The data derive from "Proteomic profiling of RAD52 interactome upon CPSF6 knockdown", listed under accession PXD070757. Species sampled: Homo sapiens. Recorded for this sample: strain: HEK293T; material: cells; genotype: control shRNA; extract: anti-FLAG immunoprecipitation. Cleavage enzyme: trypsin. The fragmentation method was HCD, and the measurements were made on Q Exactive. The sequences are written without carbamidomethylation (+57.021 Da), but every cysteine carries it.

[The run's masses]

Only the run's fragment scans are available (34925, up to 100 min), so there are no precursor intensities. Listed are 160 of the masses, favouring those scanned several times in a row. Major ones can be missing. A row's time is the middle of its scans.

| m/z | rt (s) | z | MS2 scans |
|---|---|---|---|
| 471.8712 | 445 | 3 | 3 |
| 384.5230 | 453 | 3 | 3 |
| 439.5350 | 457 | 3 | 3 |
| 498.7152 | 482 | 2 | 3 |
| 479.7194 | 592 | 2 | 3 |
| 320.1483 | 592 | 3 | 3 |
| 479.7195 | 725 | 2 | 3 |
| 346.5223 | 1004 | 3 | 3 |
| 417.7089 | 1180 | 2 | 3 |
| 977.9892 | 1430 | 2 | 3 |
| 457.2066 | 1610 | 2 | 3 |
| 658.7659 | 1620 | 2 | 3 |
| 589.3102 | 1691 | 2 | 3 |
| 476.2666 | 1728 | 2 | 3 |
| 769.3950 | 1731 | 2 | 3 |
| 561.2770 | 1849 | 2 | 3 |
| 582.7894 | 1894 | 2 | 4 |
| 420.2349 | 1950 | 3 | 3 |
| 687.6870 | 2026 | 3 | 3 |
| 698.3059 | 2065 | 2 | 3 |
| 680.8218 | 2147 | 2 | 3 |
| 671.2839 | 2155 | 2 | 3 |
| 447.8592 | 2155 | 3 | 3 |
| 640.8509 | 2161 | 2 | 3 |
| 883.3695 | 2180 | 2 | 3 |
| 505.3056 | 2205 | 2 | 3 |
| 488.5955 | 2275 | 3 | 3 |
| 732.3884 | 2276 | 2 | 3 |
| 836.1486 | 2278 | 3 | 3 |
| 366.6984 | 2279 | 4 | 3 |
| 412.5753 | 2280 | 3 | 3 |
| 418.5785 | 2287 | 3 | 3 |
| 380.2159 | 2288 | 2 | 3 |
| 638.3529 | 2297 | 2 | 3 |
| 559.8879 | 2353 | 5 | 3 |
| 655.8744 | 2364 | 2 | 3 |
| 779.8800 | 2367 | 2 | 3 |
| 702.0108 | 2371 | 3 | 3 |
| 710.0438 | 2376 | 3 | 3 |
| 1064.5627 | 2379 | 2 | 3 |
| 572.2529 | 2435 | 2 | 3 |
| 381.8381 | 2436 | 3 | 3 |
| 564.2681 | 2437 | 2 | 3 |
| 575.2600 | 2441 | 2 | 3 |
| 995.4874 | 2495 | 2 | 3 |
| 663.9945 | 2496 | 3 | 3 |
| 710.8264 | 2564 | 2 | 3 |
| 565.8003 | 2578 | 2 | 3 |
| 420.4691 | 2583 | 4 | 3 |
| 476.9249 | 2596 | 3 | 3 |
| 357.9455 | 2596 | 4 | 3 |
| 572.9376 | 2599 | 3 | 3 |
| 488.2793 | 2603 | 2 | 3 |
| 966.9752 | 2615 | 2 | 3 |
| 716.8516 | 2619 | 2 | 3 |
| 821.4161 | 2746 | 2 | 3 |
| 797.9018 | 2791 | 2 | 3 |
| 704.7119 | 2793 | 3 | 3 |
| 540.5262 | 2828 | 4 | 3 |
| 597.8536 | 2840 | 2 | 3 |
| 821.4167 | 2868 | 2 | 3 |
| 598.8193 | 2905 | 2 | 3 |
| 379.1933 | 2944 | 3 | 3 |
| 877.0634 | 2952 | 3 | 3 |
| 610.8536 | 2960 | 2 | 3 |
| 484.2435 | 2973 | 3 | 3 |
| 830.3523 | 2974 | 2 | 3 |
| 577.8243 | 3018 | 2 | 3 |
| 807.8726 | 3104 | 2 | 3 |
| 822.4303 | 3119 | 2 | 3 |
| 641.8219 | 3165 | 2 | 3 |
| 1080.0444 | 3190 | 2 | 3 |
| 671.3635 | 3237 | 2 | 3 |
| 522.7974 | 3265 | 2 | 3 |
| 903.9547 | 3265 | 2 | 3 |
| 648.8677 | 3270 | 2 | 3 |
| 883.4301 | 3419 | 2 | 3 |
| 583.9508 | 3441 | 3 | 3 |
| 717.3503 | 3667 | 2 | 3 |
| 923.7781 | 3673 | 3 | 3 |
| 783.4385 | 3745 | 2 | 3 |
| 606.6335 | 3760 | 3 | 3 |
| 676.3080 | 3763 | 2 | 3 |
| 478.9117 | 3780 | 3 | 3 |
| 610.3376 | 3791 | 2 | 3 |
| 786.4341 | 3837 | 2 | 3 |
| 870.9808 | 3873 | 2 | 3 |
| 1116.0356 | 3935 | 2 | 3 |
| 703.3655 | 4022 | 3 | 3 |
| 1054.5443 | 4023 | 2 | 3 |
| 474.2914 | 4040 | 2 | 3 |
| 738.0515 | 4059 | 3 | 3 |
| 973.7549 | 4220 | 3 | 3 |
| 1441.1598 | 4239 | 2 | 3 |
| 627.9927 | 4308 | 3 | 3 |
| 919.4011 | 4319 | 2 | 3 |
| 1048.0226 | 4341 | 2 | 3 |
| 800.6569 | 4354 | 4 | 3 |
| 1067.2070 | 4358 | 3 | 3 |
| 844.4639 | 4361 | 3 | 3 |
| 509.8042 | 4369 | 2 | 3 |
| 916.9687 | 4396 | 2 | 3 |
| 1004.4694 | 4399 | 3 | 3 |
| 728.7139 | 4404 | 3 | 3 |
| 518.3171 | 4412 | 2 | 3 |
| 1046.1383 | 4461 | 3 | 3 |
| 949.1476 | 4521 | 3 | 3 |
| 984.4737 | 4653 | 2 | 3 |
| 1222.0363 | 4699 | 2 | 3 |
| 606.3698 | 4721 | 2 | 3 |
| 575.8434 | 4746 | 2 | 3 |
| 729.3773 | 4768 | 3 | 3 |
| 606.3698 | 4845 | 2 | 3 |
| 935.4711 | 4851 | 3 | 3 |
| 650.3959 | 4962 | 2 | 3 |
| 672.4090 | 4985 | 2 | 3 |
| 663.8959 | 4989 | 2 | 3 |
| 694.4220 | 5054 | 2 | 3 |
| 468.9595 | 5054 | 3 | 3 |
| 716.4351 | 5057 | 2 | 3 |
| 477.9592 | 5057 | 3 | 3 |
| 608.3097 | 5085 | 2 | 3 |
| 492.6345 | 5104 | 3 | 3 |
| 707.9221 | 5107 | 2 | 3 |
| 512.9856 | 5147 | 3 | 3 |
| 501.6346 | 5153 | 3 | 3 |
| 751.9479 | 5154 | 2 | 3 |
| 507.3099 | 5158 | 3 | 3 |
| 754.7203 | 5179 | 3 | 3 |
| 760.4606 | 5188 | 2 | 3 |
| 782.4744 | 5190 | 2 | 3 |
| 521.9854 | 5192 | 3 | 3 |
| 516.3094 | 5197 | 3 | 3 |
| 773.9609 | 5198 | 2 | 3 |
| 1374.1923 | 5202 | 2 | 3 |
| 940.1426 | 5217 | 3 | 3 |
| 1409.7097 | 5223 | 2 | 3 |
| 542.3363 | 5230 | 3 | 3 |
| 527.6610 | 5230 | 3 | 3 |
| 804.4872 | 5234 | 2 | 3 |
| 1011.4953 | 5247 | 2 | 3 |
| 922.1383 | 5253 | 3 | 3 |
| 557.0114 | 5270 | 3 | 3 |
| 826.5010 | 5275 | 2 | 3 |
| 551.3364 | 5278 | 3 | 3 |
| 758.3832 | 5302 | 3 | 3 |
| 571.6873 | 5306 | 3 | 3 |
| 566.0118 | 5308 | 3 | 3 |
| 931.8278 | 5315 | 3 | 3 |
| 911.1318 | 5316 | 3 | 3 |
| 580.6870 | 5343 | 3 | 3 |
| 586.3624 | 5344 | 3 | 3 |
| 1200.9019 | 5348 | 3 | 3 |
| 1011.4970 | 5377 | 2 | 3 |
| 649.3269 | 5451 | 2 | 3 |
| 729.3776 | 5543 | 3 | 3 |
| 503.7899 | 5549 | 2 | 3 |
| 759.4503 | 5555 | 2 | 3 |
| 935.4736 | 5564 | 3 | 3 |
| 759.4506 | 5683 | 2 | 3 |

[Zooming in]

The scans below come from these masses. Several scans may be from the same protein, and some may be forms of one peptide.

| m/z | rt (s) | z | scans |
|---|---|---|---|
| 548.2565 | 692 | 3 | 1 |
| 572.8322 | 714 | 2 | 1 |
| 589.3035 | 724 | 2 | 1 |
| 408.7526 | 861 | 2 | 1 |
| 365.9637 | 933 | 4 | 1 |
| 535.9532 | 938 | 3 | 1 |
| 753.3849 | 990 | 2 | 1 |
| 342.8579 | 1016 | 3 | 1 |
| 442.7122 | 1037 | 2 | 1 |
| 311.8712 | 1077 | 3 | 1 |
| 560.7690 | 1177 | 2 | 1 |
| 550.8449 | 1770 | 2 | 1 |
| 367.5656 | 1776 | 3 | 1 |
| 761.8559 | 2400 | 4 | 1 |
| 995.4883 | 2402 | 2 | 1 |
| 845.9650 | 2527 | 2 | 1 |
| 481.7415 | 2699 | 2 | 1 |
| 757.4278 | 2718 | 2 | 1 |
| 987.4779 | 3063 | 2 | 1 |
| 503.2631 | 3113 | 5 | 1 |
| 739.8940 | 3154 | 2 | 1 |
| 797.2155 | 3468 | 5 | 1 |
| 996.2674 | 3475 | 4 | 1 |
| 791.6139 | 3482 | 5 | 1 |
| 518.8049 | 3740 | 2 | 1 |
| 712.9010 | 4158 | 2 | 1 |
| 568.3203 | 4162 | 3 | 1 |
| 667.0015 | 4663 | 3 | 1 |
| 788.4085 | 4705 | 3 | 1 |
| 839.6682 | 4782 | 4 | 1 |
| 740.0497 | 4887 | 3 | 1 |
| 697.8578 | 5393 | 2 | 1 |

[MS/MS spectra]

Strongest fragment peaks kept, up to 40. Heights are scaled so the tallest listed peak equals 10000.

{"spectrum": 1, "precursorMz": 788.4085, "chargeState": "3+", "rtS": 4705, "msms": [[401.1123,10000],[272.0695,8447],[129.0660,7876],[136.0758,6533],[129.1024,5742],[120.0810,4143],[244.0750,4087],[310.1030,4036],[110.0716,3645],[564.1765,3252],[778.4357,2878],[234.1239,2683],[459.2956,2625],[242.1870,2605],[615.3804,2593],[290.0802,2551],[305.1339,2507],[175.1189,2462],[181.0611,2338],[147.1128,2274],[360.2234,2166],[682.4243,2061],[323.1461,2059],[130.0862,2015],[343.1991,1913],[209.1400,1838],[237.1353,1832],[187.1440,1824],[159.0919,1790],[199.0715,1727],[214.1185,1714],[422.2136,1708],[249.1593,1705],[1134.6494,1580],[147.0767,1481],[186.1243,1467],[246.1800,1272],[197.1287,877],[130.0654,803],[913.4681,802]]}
Shortlist:
  ECEYLIGQHVTAALYGVVNVK (90%)
Assigned peaks: immonium H 110.0716, y1-H2O 129.1024, y1-NH3 130.0862, immonium Y 136.0758, y1 147.1128, internal VN-CO 186.1243, internal HV-CO 209.1400, internal VN 214.1185, internal HV 237.1353, y2 246.1800, b2-H2O 272.0695, b2 290.0802, internal GQH 323.1461, y3-NH3 343.1991, y3 360.2234, b3-H2O 401.1123, internal GQHV 422.2136, y4 459.2956, b4-H2O 564.1765, y6 615.3804, y11 1134.6494

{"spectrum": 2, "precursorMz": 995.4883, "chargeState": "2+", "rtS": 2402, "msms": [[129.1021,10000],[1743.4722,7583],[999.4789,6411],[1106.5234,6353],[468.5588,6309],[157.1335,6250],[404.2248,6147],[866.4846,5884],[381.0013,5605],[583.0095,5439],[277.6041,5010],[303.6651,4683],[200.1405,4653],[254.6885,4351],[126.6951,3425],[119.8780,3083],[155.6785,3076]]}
Shortlist:
  KASIGYTYEDSTVAEVEK (60%)
Assigned peaks: y1-H2O 129.1021, b2 200.1405, y10 1106.5234

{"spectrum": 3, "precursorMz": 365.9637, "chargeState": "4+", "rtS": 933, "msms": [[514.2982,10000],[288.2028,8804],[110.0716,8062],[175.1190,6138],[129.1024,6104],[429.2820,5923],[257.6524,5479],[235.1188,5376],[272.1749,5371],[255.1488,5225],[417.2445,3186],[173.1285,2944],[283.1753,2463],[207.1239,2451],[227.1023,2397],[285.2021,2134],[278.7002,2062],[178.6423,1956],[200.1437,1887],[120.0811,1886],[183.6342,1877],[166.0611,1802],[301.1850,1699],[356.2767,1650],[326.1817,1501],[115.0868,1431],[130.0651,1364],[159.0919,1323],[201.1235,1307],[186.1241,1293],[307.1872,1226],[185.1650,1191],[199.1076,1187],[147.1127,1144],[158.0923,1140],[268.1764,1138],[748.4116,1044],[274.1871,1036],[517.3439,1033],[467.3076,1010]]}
Shortlist:
  RKVTVEPHPELR (99%)
Assigned peaks: immonium H 110.0716, y1-NH3 158.0923, internal VT-CO 173.1285, y1 175.1190, b3-H2O 2+ 183.6342, internal EP-CO 199.1076, internal VT 201.1235, internal PH-CO 207.1239, internal EP 227.1023, internal PH 235.1188, y4 2+ 257.6524, b2-NH3 268.1764, b2 285.2021, y2 288.2028, y5 2+ 326.1817, a3 356.2767, y3 417.2445, b4-H2O 467.3076, y4 514.2982, y6 748.4116

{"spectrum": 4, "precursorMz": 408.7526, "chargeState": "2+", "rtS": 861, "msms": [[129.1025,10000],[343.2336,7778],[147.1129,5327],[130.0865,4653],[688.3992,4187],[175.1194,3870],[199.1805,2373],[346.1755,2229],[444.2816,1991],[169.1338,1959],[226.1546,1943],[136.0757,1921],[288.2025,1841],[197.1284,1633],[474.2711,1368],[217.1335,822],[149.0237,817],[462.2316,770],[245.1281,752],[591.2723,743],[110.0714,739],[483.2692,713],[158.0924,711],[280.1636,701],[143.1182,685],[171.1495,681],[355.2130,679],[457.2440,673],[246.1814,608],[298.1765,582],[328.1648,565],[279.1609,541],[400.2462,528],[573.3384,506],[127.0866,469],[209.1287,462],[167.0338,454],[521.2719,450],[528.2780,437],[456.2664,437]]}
Shortlist:
  KPFTPVK (99%)
Assigned peaks: y1-H2O 129.1025, y1-NH3 130.0865, y1 147.1129, internal PV-CO 169.1338, internal PV 197.1284, b2-NH3 209.1287, internal PF-CO 217.1335, b2 226.1546, internal PF 245.1281, y2 246.1814, internal TPV-H2O 280.1636, internal TPV 298.1765, internal PFT-H2O 328.1648, y3 343.2336, internal PFT 346.1755, b3-H2O 355.2130, y4 444.2816, b4-NH3 457.2440, b4 474.2711, y5-H2O 573.3384, y6 688.3992

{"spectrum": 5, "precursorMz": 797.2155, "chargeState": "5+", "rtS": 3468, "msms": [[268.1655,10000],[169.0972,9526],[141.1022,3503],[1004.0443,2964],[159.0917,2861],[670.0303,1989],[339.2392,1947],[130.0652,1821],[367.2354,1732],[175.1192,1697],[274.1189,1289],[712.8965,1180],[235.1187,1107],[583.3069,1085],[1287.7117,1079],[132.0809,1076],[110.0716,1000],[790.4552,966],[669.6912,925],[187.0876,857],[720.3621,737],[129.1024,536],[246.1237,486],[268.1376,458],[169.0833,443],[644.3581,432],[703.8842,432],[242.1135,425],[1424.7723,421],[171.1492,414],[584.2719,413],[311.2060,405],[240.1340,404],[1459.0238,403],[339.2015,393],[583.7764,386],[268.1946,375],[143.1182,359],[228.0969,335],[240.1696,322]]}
Shortlist:
  INNAHTIGCNAVSWAPAVVPGSLIDHPSGQKPNYIKR (60%)
Assigned peaks: immonium H 110.0716, immonium W 159.0917, y1 175.1192, internal APA 240.1340, internal PGS 242.1135, internal PAV 268.1655, internal APAV 339.2015, internal PAVV 367.2354, internal PGSLID 583.3069, b11 2+ 583.7764, y11 2+ 644.3581, y18 3+ 669.6912, y18 3+ 13C 670.0303, y12-H2O 2+ 703.8842, y12 2+ 712.8965, y6 790.4552, y18 2+ 1004.0443, y11 1287.7117, y12 1424.7723

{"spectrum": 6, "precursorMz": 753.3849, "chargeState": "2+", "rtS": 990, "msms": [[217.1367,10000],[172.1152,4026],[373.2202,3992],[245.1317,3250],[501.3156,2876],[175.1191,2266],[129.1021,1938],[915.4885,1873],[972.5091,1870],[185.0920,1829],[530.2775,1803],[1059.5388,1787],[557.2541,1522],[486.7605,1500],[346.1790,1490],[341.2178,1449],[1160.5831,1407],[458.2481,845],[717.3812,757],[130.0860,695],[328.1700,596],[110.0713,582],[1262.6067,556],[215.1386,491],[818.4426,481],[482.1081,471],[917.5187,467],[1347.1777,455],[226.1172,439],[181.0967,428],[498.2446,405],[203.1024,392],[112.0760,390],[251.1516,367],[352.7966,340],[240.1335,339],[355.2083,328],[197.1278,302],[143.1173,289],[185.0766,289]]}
Shortlist:
  MITTSGPTSEKPTR (99%)
Assigned peaks: y1 175.1191, internal TT-H2O 185.0920, internal IT-H2O 197.1278, internal TT 203.1024, internal IT 215.1386, a2 217.1367, b2 245.1317, b3-H2O 328.1700, b3 346.1790, y3-H2O 355.2083, y3 373.2202, y8 2+ 458.2481, y9 2+ 486.7605, y4 501.3156, y10 2+ 530.2775, y6 717.3812, y7 818.4426, y8 915.4885, y9 972.5091, y10 1059.5388, y11 1160.5831

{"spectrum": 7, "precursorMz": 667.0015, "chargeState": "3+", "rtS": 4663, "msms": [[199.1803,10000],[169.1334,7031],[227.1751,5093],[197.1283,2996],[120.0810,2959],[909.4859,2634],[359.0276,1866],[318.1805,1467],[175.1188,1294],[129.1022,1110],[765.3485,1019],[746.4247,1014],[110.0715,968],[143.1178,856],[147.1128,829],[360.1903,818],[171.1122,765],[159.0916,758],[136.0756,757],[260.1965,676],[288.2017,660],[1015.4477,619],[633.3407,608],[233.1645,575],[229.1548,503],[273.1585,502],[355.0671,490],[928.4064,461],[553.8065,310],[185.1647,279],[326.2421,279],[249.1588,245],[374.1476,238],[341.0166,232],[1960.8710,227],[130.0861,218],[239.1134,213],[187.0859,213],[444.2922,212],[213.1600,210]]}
Shortlist:
  LLVATTFTHSYPFCWR (90%)
Assigned peaks: immonium H 110.0715, immonium F 120.0810, immonium Y 136.0756, internal VA-CO 143.1178, immonium W 159.0916, internal VA 171.1122, y1 175.1188, internal LV-CO 185.1647, a2 199.1803, internal LV 213.1600, b2 227.1751, internal TH 239.1134, b3 326.2421, y5 765.3485, y6 928.4064, y7 1015.4477

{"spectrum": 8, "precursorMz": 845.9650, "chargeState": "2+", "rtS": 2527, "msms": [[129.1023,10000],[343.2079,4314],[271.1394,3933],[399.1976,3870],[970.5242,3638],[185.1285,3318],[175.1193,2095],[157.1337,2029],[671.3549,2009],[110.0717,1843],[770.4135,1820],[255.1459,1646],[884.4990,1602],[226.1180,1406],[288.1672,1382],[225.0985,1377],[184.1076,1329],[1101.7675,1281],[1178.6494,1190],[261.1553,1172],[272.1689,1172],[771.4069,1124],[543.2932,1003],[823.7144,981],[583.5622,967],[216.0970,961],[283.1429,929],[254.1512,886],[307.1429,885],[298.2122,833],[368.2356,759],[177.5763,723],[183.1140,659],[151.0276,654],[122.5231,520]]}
Shortlist:
  LALSQAHSLVQAEAPR (99%)
Assigned peaks: immonium H 110.0717, a2 157.1337, y1 175.1193, b2 185.1285, internal SQ 216.0970, internal HS 225.0985, y2-NH3 255.1459, y2 272.1689, b3 298.2122, y3 343.2079, y5 543.2932, y6 671.3549, y7 770.4135, y9 970.5242, y11 1178.6494

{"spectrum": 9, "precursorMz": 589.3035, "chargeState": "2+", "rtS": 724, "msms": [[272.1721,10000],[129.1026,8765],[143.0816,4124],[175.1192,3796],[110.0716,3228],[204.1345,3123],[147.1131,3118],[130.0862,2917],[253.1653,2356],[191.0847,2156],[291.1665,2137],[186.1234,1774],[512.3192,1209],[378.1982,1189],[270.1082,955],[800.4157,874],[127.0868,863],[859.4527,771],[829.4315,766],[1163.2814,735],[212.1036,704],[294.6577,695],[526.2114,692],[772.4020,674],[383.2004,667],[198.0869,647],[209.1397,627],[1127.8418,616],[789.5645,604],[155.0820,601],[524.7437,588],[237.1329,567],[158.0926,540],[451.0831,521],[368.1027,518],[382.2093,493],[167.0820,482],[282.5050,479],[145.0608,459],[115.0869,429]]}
Shortlist:
  LRELCQSSGK (99%)
Assigned peaks: y1-H2O 129.1026, y1-NH3 130.0862, y1 147.1131, y2-H2O 186.1234, y2 204.1345, b2-NH3 253.1653, y3 291.1665, y4 378.1982, b3-NH3 382.2093, b4 512.3192, b6 800.4157

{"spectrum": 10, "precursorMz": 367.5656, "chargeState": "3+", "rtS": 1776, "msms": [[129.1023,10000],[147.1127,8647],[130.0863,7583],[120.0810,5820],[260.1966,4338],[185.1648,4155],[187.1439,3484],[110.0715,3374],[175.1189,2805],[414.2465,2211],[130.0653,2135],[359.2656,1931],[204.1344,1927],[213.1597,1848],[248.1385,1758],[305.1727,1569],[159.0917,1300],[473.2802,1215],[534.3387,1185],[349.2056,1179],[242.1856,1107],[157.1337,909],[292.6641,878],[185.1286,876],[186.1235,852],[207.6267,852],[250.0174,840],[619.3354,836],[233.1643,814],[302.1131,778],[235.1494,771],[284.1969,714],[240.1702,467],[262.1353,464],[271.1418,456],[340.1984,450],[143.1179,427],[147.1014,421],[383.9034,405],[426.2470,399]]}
Shortlist:
  KKWDALVIK (98%)
Assigned peaks: b2 2+ 129.1023, y1-NH3 130.0863, y1 147.1127, internal AL-CO 157.1337, immonium W 159.0917, internal AL 185.1286, internal LV-CO 185.1648, internal LV 213.1597, b2-NH3 240.1702, y2-H2O 242.1856, y2 260.1966, b4-NH3 2+ 271.1418, internal ALV 284.1969, internal WD 302.1131, y3 359.2656, b3-NH3 426.2470

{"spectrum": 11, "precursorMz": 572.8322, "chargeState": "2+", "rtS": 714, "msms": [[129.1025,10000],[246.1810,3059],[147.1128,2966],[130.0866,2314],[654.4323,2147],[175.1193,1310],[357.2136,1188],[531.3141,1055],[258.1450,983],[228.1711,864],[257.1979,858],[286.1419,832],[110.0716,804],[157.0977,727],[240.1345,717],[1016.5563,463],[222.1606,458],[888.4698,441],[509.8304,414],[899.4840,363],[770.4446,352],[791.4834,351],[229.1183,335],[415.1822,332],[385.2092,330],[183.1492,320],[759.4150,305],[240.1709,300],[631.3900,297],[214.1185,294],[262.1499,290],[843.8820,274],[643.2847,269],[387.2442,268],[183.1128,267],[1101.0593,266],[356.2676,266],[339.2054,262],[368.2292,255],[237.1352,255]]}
Shortlist:
  KKEEVGVEVK (99%)
Assigned peaks: y1-H2O 129.1025, y1-NH3 130.0866, y1 147.1128, y2-H2O 228.1711, b2-NH3 240.1709, y2 246.1810, b2 257.1979, internal EVG 286.1419, y3-H2O 357.2136, b3-H2O 368.2292, internal EVGV 385.2092, internal EEVG 415.1822, y5 531.3141, b7 770.4446, y8 888.4698, b8 899.4840, y9 1016.5563

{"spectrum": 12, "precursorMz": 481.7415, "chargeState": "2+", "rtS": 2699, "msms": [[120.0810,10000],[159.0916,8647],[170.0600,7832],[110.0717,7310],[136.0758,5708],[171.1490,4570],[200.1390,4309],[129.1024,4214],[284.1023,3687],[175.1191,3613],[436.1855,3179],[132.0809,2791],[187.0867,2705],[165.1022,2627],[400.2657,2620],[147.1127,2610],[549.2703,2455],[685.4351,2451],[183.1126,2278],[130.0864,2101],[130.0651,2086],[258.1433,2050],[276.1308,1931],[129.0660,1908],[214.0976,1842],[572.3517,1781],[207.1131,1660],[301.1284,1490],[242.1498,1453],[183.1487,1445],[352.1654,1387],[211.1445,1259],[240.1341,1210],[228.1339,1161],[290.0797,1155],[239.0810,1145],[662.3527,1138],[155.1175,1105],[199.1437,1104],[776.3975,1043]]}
Shortlist:
  WNILCEK (99%)
Assigned peaks: y1-H2O 129.1024, y1-NH3 130.0864, y1 147.1127, immonium W 159.0916, y2-H2O 258.1433, b2-NH3 284.1023, b2 301.1284, y3 436.1855, y4 549.2703, y5 662.3527, y6 776.3975

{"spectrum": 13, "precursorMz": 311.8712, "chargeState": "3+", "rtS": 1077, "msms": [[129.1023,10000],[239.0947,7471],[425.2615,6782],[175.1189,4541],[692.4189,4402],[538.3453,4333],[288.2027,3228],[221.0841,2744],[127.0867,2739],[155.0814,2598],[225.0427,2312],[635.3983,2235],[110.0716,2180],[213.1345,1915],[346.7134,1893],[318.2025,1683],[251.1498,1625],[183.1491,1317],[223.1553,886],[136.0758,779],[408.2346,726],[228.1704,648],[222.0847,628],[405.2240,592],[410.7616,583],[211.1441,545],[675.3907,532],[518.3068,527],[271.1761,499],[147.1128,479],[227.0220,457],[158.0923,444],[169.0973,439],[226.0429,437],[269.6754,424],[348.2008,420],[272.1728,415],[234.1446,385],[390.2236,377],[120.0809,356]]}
Shortlist:
  IKGPLHIR (99%)
Assigned peaks: immonium H 110.0716, internal GP-CO 127.0867, internal GP 155.0814, y1-NH3 158.0923, y1 175.1189, internal PL-CO 183.1491, internal PL 211.1441, y3 2+ 213.1345, internal LH-CO 223.1553, internal LH 251.1498, y4 2+ 269.6754, y2-NH3 271.1761, y2 288.2027, y5 2+ 318.2025, y6 2+ 346.7134, internal PLH 348.2008, internal GPLH 405.2240, y3-NH3 408.2346, y7 2+ 410.7616, y3 425.2615, y4 538.3453, y5 635.3983, y6-NH3 675.3907, y6 692.4189

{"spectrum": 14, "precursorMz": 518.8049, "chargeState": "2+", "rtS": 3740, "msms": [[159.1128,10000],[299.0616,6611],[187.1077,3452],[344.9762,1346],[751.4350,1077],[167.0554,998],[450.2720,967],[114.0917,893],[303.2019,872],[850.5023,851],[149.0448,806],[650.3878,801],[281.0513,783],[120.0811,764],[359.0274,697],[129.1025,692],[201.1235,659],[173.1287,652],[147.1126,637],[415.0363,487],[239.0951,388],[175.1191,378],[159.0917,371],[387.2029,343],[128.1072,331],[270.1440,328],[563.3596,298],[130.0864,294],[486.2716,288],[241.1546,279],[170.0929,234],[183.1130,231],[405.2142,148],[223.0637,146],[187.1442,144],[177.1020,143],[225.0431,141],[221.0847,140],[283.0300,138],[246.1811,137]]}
Shortlist:
  SVVTSIFGVK (99%)
Assigned peaks: immonium F 120.0811, y1-H2O 129.1025, y1-NH3 130.0864, y1 147.1126, a2 159.1128, internal VT-CO 173.1287, internal VT-H2O 183.1130, b2 187.1077, internal VT 201.1235, y2 246.1811, y3 303.2019, internal SIFG 405.2142, y4 450.2720, y5 563.3596, y6 650.3878, y7 751.4350, y8 850.5023

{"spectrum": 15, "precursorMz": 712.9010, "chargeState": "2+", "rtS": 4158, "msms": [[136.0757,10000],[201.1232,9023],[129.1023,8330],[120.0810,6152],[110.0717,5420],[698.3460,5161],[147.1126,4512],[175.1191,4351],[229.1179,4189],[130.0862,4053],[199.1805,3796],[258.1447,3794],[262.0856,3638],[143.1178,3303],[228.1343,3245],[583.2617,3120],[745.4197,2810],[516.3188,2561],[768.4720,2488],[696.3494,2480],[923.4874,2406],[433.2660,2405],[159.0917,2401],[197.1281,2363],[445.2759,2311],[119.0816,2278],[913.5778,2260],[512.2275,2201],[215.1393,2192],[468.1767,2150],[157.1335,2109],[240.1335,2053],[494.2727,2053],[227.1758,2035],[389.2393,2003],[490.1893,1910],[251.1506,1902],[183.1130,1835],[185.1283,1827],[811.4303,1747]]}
Shortlist:
  TCLHAILNILEK (99%)
Assigned peaks: immonium H 110.0717, y1-H2O 129.1023, y1-NH3 130.0862, y1 147.1126, y2-H2O 258.1447, b2 262.0856, y3 389.2393, b4 512.2275, b5 583.2617, b6 696.3494, y8 913.5778

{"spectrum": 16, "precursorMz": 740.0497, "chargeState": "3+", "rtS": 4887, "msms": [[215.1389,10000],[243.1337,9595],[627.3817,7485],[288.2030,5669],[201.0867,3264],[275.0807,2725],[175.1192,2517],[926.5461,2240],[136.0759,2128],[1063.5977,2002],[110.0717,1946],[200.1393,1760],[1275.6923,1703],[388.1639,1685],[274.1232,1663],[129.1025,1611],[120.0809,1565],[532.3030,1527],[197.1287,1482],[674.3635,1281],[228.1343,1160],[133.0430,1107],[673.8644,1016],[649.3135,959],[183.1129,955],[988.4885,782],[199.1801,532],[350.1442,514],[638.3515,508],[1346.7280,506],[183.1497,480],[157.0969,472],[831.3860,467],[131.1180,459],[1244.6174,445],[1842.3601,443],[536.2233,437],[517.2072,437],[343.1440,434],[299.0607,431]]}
Shortlist:
  IEICNIEAPDHWLPLEIR (90%)
Assigned peaks: immonium H 110.0717, immonium C(cam) 133.0430, y1 175.1192, internal NI-CO 200.1393, internal EA 201.0867, a2 215.1389, internal NI 228.1343, b2 243.1337, internal IC 274.1232, internal CN 275.0807, y2 288.2030, internal PDH 350.1442, internal ICN 388.1639, internal EICN 517.2072, y8 2+ 532.3030, internal PDHW 536.2233, y5 627.3817, y10 2+ 638.3515, internal PDHWL 649.3135, y11 2+ 673.8644, y11 2+ 13C 674.3635, y7 926.5461, y16 2+ 988.4885, y8 1063.5977, y10 1275.6923, y11 1346.7280

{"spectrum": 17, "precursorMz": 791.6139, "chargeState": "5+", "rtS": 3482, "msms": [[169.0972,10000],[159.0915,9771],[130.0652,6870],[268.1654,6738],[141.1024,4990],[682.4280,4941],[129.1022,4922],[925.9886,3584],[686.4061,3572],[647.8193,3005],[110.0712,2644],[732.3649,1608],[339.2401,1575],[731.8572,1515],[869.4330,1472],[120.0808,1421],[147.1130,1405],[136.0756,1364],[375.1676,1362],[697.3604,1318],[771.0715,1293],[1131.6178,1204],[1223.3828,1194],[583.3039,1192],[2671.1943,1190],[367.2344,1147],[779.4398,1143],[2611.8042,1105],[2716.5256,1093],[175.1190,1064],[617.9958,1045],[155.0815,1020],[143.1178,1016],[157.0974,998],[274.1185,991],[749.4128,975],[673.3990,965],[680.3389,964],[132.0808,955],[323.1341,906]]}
Shortlist:
  KINNAHTIGCNAVSWAPAVVPGSLIDHPSGQKPNYIK (60%)
Assigned peaks: immonium H 110.0712, y1-H2O 129.1022, immonium Y 136.0756, y1 147.1130, immonium W 159.0915, internal PAV 268.1654, internal PAVV 367.2344, internal PNY 375.1676, b12 2+ 647.8193, b13 2+ 697.3604, b14-H2O 2+ 731.8572, b14-NH3 2+ 732.3649, b16 2+ 869.4330, y17 2+ 925.9886, y10 1131.6178

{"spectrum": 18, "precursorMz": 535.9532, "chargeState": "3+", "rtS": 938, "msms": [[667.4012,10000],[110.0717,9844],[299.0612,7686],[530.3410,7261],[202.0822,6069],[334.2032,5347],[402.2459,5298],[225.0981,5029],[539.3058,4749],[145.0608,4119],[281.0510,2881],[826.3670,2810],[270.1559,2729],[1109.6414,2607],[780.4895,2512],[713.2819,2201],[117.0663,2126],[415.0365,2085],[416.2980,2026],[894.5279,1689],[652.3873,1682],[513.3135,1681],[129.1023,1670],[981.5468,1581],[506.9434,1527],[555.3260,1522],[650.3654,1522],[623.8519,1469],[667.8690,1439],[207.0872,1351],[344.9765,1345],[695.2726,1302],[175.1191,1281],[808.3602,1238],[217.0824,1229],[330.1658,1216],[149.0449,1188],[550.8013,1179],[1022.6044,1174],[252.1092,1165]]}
Shortlist:
  SGGASHSELIHNLRK (99%)
Assigned peaks: immonium H 110.0717, a2 117.0663, y1-H2O 129.1023, b2 145.0608, b3 202.0822, internal SH-H2O 207.0872, internal SE 217.0824, internal SH 225.0981, internal HN 252.1092, internal SEL 330.1658, y5 2+ 334.2032, y3 416.2980, y14 3+ 506.9434, y4-NH3 513.3135, y4 530.3410, y9 2+ 555.3260, y10 2+ 623.8519, y5-NH3 650.3654, y5 667.4012, b8-H2O 695.2726, b8 713.2819, y6 780.4895, b9-H2O 808.3602, b9 826.3670, y8 1022.6044, y9 1109.6414

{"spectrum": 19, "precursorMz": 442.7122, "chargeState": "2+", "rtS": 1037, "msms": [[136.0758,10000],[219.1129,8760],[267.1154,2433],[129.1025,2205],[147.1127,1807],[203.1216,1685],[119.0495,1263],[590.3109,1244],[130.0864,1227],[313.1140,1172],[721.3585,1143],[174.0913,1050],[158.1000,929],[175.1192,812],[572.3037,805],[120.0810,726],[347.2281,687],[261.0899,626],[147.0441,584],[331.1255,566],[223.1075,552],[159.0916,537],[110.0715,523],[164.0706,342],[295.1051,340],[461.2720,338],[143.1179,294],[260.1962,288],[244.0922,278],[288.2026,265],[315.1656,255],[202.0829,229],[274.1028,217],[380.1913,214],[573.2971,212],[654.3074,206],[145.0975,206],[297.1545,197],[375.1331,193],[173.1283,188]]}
Shortlist:
  YMENLSK (98%)
Assigned peaks: y1-H2O 129.1025, y1-NH3 130.0864, immonium Y 136.0758, y1 147.1127, internal EN 244.0922, internal ME 261.0899, a2 267.1154, internal NLS-H2O 297.1545, internal NLS 315.1656, y3 347.2281, internal MEN 375.1331, y4 461.2720, y5-H2O 572.3037, y5 590.3109, y6 721.3585

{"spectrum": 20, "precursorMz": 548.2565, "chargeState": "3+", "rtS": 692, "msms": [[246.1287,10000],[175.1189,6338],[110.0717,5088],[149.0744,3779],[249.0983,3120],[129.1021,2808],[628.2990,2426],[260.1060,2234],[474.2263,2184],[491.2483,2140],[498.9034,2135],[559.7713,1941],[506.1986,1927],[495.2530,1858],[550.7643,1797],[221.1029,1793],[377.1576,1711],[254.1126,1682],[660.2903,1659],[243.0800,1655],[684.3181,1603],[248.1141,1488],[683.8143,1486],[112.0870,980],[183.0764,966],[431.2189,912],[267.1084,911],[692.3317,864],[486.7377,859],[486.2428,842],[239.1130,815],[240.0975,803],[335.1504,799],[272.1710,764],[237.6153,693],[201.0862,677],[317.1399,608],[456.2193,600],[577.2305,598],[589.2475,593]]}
Shortlist:
  MQQHEQALADCRR (99%)
Assigned peaks: immonium H 110.0717, immonium R-NH3 112.0870, y1 175.1189, y3-NH3 2+ 237.6153, internal HE-CO 239.1130, b2-NH3 243.0800, y3 2+ 246.1287, internal HE-H2O 249.0983, b4-H2O 2+ 254.1126, b2 260.1060, internal HE 267.1084, internal CR 317.1399, y7 2+ 431.2189, y3-NH3 474.2263, y8-H2O 2+ 486.2428, y8-NH3 2+ 486.7377, y3 491.2483, y8 2+ 495.2530, y9-H2O 2+ 550.7643, y9 2+ 559.7713, y4-NH3 589.2475, y10 2+ 628.2990, y5-NH3 660.2903, y11-NH3 2+ 683.8143, y11-NH3 2+ 13C 684.3181, y11 2+ 692.3317

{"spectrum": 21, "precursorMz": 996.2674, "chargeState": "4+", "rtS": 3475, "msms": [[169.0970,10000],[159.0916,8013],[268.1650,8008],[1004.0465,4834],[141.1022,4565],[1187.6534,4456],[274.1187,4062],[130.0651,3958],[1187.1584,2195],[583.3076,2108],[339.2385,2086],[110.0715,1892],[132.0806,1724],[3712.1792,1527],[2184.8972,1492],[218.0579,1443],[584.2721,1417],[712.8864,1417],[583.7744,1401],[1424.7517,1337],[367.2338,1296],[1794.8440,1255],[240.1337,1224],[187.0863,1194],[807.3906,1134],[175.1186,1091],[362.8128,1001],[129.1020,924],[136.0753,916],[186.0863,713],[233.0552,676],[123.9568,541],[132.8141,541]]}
Shortlist:
  INNAHTIGCNAVSWAPAVVPGSLIDHPSGQKPNYIKR (60%)
Assigned peaks: immonium H 110.0715, immonium Y 136.0753, immonium W 159.0916, y1 175.1186, internal APA 240.1337, internal PAV 268.1650, internal PAVV 367.2338, internal PGSLID 583.3076, b11 2+ 583.7744, b11 2+ 13C 584.2721, y12 2+ 712.8864, y18 2+ 1004.0465, y22 2+ 1187.1584, y22 2+ 13C 1187.6534, y12 1424.7517

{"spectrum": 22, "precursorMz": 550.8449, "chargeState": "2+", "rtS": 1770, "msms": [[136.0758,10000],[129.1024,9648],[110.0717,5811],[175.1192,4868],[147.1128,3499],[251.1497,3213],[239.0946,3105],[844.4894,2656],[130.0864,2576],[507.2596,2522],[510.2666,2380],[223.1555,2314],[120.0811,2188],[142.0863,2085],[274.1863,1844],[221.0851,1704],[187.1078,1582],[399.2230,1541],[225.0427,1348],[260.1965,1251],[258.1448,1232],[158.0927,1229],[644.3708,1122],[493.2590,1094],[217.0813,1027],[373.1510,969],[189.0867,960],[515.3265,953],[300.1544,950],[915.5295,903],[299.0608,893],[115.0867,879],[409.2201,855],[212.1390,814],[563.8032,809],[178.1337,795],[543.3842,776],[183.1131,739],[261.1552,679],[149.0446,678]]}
Shortlist:
  KKWDALVIK (90%)
Assigned peaks: y1-H2O 129.1024, y1-NH3 130.0864, y1 147.1128, y2 260.1965, y5 543.3842, y7 844.4894

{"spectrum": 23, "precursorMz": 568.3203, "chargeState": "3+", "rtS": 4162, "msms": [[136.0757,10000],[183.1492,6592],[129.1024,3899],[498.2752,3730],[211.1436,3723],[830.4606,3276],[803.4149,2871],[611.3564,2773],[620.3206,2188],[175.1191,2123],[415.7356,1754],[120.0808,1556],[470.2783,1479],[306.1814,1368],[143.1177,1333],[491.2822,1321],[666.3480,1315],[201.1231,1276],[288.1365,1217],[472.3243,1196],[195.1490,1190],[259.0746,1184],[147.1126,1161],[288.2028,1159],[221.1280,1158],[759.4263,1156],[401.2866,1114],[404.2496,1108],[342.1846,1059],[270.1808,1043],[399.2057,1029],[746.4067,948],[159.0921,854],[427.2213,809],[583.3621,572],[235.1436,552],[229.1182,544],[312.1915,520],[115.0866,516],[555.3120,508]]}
Shortlist:
  PLMGVIYVPLTDKEK (99%)
Assigned peaks: y1-H2O 129.1024, immonium Y 136.0757, y1 147.1126, a2 183.1492, b2 211.1436, internal GVI 270.1808, internal MGV 288.1365, internal PLT 312.1915, b3 342.1846, b4 399.2057, y3 404.2496, y7 2+ 415.7356, internal PLTD 427.2213, a5 470.2783, b5 498.2752, internal PLTDK 555.3120, a6 583.3621, b6 611.3564, y5 620.3206, y7 830.4606

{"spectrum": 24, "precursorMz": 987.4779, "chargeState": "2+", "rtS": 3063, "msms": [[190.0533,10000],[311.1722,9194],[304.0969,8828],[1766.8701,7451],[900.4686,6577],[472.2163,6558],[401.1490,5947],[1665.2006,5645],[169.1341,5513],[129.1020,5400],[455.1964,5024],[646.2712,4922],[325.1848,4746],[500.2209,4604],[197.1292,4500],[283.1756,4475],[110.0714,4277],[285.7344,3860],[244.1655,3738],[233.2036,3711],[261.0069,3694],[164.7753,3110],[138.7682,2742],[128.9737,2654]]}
Shortlist:
  [Acetyl]-M[Oxidation]NPVYSPVQPGAPYGNPK (90%)
Assigned peaks: y1-H2O 129.1020, b1 190.0533, y2 244.1655, b2 304.0969, internal NPV 311.1722, internal PVQ 325.1848, b3 401.1490, b4 500.2209

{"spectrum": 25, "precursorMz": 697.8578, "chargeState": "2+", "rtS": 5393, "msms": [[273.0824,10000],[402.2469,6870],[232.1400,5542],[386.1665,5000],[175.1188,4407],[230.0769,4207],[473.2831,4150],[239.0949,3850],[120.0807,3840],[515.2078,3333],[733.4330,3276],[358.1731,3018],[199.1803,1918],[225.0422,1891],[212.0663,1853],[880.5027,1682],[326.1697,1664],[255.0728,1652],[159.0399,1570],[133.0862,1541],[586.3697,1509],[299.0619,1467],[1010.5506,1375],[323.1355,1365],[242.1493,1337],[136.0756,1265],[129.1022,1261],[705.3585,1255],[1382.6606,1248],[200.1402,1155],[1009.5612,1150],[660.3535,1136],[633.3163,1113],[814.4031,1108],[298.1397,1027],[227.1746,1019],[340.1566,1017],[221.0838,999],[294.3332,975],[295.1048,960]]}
Shortlist:
  [Carbamyl]-DNLEFFLAGIGR (90%)
Assigned peaks: immonium F 120.0807, b1 159.0399, y1 175.1188, y2 232.1400, internal LAG 242.1493, b2-H2O 255.0728, b2 273.0824, a3 358.1731, b3 386.1665, y4 402.2469, y5 473.2831, b4 515.2078, y6 586.3697, y7 733.4330, y8 880.5027

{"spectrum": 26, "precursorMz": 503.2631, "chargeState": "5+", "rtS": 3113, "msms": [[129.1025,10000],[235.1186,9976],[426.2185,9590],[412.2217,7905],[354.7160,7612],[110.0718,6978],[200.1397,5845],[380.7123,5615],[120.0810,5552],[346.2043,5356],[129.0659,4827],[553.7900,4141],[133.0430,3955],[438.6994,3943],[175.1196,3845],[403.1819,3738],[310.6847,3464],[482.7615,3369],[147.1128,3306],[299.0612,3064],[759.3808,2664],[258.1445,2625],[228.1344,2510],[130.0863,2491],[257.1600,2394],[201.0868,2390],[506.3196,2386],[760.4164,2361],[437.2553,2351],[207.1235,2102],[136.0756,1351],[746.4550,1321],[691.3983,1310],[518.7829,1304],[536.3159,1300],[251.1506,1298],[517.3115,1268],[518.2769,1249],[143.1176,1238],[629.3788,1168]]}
Shortlist:
  HRLVNACLAEELPHIHAFEQK (90%)
Assigned peaks: immonium H 110.0718, immonium F 120.0810, y1-H2O 129.1025, y1-NH3 130.0863, immonium C(cam) 133.0430, y1 147.1128, y2-H2O 257.1600, y2-NH3 258.1445, b5 2+ 310.6847, b6 2+ 346.2043, b7 2+ 426.2185, b8 2+ 482.7615, b4 506.3196, b9 2+ 518.2769, b9 2+ 13C 518.7829, y9 2+ 553.7900, b6 691.3983, y6 759.3808

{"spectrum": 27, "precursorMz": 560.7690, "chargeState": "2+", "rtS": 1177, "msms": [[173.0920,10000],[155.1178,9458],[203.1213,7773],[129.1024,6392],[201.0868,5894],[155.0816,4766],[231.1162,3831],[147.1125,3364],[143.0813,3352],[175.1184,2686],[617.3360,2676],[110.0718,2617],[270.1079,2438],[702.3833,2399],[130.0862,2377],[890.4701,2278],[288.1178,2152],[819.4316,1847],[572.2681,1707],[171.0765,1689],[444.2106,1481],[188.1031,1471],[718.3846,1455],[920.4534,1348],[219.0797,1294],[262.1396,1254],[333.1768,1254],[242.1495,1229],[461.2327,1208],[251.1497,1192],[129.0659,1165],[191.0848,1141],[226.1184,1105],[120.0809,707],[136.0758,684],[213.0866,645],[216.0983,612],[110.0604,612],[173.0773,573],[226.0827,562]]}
Shortlist:
  AESMLQQADK (99%)
Assigned peaks: y1-H2O 129.1024, y1-NH3 130.0862, y1 147.1125, a2 173.0920, b2 201.0868, y2 262.1396, b3-H2O 270.1079, b3 288.1178, y3 333.1768, y4-NH3 444.2106, y4 461.2327, y5-NH3 572.2681, y6 702.3833, y8 920.4534
Probably mixed in: VMATTGGTNLR/2 at m/z 560.79, with y1 175.1184, b2 231.1162, y6 617.3360, y7 718.3846, y8 819.4316, y9 890.4701

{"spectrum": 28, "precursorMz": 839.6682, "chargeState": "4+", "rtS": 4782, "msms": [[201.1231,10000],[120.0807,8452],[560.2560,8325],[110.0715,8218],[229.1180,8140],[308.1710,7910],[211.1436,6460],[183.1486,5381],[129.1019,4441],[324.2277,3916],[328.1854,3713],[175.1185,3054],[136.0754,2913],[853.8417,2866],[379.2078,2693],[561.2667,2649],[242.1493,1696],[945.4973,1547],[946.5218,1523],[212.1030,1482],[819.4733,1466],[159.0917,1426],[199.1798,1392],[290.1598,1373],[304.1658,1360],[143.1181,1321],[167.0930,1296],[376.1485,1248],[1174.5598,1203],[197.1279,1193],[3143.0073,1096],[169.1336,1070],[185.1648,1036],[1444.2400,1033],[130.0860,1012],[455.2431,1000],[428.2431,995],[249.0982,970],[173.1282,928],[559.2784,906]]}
Shortlist:
  DLVLQHLVTGHPLLIPYDEDFNHEPCQR (60%)
Assigned peaks: immonium H 110.0715, immonium F 120.0807, immonium Y 136.0754, y1 175.1185, internal PL-CO 183.1486, a2 201.1231, internal PL 211.1436, b2 229.1180, internal LQ 242.1493, internal PLL 324.2277, b3 328.1854, internal PYD 376.1485, internal LQH 379.2078, y4 560.2560, b7 819.4733, y13 2+ 853.8417

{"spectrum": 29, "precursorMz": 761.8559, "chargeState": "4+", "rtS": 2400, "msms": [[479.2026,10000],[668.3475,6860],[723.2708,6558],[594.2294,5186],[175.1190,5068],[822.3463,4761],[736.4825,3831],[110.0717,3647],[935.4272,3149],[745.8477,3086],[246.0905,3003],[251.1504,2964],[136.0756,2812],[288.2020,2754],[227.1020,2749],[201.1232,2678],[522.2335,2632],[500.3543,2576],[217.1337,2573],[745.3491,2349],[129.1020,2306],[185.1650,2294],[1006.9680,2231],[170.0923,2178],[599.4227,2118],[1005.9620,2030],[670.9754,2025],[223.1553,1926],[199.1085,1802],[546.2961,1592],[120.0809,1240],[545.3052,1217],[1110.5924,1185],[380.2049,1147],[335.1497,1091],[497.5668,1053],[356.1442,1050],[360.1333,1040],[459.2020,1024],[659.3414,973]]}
Shortlist:
  NMNVHSLPHGHHQPFYNVLVEDGSCR (90%)
Assigned peaks: immonium H 110.0717, immonium F 120.0809, immonium Y 136.0756, y1 175.1190, internal SL 201.1232, b2 246.0905, y2 335.1497, b3 360.1333, b4 459.2020, y4 479.2026, internal PFYN 522.2335, y5 594.2294, b17 3+ 670.9754, y6 723.2708, b13 2+ 745.3491, b13 2+ 13C 745.8477, y7 822.3463, y8 935.4272, b17 2+ 1005.9620

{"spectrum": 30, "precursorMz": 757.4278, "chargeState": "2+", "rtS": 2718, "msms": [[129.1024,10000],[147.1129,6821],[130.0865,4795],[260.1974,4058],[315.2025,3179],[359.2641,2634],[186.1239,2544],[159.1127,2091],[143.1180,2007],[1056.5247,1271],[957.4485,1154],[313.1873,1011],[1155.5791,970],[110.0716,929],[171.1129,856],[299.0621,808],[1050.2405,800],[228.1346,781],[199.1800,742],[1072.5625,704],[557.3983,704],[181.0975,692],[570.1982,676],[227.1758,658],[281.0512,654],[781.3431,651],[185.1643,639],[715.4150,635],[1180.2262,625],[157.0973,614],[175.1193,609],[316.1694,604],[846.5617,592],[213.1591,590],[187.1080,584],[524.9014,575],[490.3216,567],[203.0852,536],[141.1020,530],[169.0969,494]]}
Shortlist: not identified

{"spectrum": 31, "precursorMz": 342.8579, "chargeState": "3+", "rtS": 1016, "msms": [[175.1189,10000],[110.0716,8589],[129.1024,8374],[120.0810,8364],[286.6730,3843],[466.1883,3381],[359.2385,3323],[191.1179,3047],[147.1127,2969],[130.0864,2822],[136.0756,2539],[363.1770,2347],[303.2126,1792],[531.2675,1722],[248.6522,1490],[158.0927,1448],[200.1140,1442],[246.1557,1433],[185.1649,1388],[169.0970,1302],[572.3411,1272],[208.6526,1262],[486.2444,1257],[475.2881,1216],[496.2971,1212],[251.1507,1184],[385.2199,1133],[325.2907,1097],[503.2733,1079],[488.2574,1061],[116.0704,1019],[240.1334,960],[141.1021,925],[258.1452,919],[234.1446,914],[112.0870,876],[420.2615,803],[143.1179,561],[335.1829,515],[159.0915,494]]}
Shortlist:
  [Carbamyl]-RYPAHLAR (75%)
Assigned peaks: immonium H 110.0716, immonium R-NH3 112.0870, immonium Y 136.0756, y1-NH3 158.0927, y1 175.1189, b1 200.1140, y2 246.1557, y4 2+ 248.6522, a2 335.1829, y3 359.2385, b2 363.1770, y4 496.2971, a4 503.2733, b4 531.2675

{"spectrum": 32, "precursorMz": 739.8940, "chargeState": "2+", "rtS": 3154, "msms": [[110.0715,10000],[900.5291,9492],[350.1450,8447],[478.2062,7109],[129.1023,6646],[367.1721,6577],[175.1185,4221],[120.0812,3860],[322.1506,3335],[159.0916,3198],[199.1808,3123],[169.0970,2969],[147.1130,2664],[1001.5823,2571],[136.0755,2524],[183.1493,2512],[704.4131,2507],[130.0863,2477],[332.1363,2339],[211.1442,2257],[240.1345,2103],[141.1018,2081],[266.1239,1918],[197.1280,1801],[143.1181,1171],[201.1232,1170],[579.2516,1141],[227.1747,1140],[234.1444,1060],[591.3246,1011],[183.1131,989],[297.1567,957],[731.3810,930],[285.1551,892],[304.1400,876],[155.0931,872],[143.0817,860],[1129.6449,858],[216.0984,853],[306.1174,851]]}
Shortlist: unassigned

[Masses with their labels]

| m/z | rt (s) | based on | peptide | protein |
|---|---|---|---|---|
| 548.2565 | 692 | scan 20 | MQQHEQALADCRR | STUB1 |
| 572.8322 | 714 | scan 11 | KKEEVGVEVK | FBXO21 |
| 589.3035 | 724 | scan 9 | LRELCQSSGK | FBXO21 |
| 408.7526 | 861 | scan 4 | KPFTPVK | FARSA |
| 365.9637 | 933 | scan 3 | RKVTVEPHPELR | IBA57 |
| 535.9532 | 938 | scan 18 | SGGASHSELIHNLRK | PCMT1 |
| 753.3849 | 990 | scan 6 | MITTSGPTSEKPTR | MAP3K7 |
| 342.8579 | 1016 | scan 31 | [Carbamyl]-RYPAHLAR (uncertain) | DCTPP1, if the peptide is right |
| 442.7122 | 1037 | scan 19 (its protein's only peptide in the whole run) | YMENLSK | MTRF1 (rests on one peptide) |
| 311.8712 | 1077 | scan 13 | IKGPLHIR | IBA57 |
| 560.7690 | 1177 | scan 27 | AESMLQQADK | PLS3 |
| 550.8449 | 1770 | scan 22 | KKWDALVIK | STARD7 |
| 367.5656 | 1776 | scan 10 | KKWDALVIK | STARD7 |
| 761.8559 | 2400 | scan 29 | NMNVHSLPHGHHQPFYNVLVEDGSCR | FBXO21 |
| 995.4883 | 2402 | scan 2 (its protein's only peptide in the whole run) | KASIGYTYEDSTVAEVEK (uncertain) | CLASRP, if the peptide is right (rests on one peptide) |
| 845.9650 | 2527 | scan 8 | LALSQAHSLVQAEAPR | TIMM29 |
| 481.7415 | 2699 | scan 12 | WNILCEK | LIPT1 |
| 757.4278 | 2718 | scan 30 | no label | - |
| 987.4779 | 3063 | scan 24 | [Acetyl]-M[Oxidation]NPVYSPVQPGAPYGNPK | FAM168A |
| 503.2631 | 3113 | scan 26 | HRLVNACLAEELPHIHAFEQK | BOLA2 |
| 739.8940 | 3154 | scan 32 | no label | - |
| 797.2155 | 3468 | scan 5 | INNAHTIGCNAVSWAPAVVPGSLIDHPSGQKPNYIKR (uncertain) | SEC13, if the peptide is right |
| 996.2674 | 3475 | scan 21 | INNAHTIGCNAVSWAPAVVPGSLIDHPSGQKPNYIKR (uncertain) | SEC13, if the peptide is right |
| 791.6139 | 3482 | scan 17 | KINNAHTIGCNAVSWAPAVVPGSLIDHPSGQKPNYIK (uncertain) | SEC13, if the peptide is right |
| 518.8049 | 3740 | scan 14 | SVVTSIFGVK | IARS1 |
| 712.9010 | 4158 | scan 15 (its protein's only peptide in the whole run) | TCLHAILNILEK | NUP205 (rests on one peptide) |
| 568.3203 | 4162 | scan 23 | PLMGVIYVPLTDKEK | PCMT1 |
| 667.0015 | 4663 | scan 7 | LLVATTFTHSYPFCWR | IARS1 |
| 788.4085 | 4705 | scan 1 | ECEYLIGQHVTAALYGVVNVK | FBXO21 |
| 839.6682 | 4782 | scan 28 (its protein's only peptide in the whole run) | DLVLQHLVTGHPLLIPYDEDFNHEPCQR (uncertain) | ACTMAP, if the peptide is right (rests on one peptide) |
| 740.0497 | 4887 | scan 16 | IEICNIEAPDHWLPLEIR | LIPT1 |
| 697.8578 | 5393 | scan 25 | [Carbamyl]-DNLEFFLAGIGR | FASN |

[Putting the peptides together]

- Scans 1, 9, 11 and 29: 4 peptides of F-box only protein 21 (FBXO21, O94952). These scans cover residues 62-71, 362-382, 482-491 and 536-561 of its 628 residues.
- Scans 3 and 13: 2 peptides of Iron-sulfur cluster assembly factor IBA57, mitochondrial (IBA57, Q5T440). These scans cover residues 147-158 and 327-334 of its 356 residues.
- Scans 7 and 14: 2 peptides of Isoleucine--tRNA ligase, cytoplasmic (IARS1, P41252). These scans cover residues 387-402 and 1116-1125 of its 1262 residues.
- Scans 12 and 16: 2 peptides of Lipoyl amidotransferase LIPT1, mitochondrial (LIPT1, Q9Y234). These scans cover residues 307-324 and 362-368 of its 373 residues.
- Scans 18 and 23: 2 peptides of Protein-L-isoaspartate(D-aspartate) O-methyltransferase (PCMT1, P22061). These scans cover residues 5-19 and 207-221 of its 227 residues.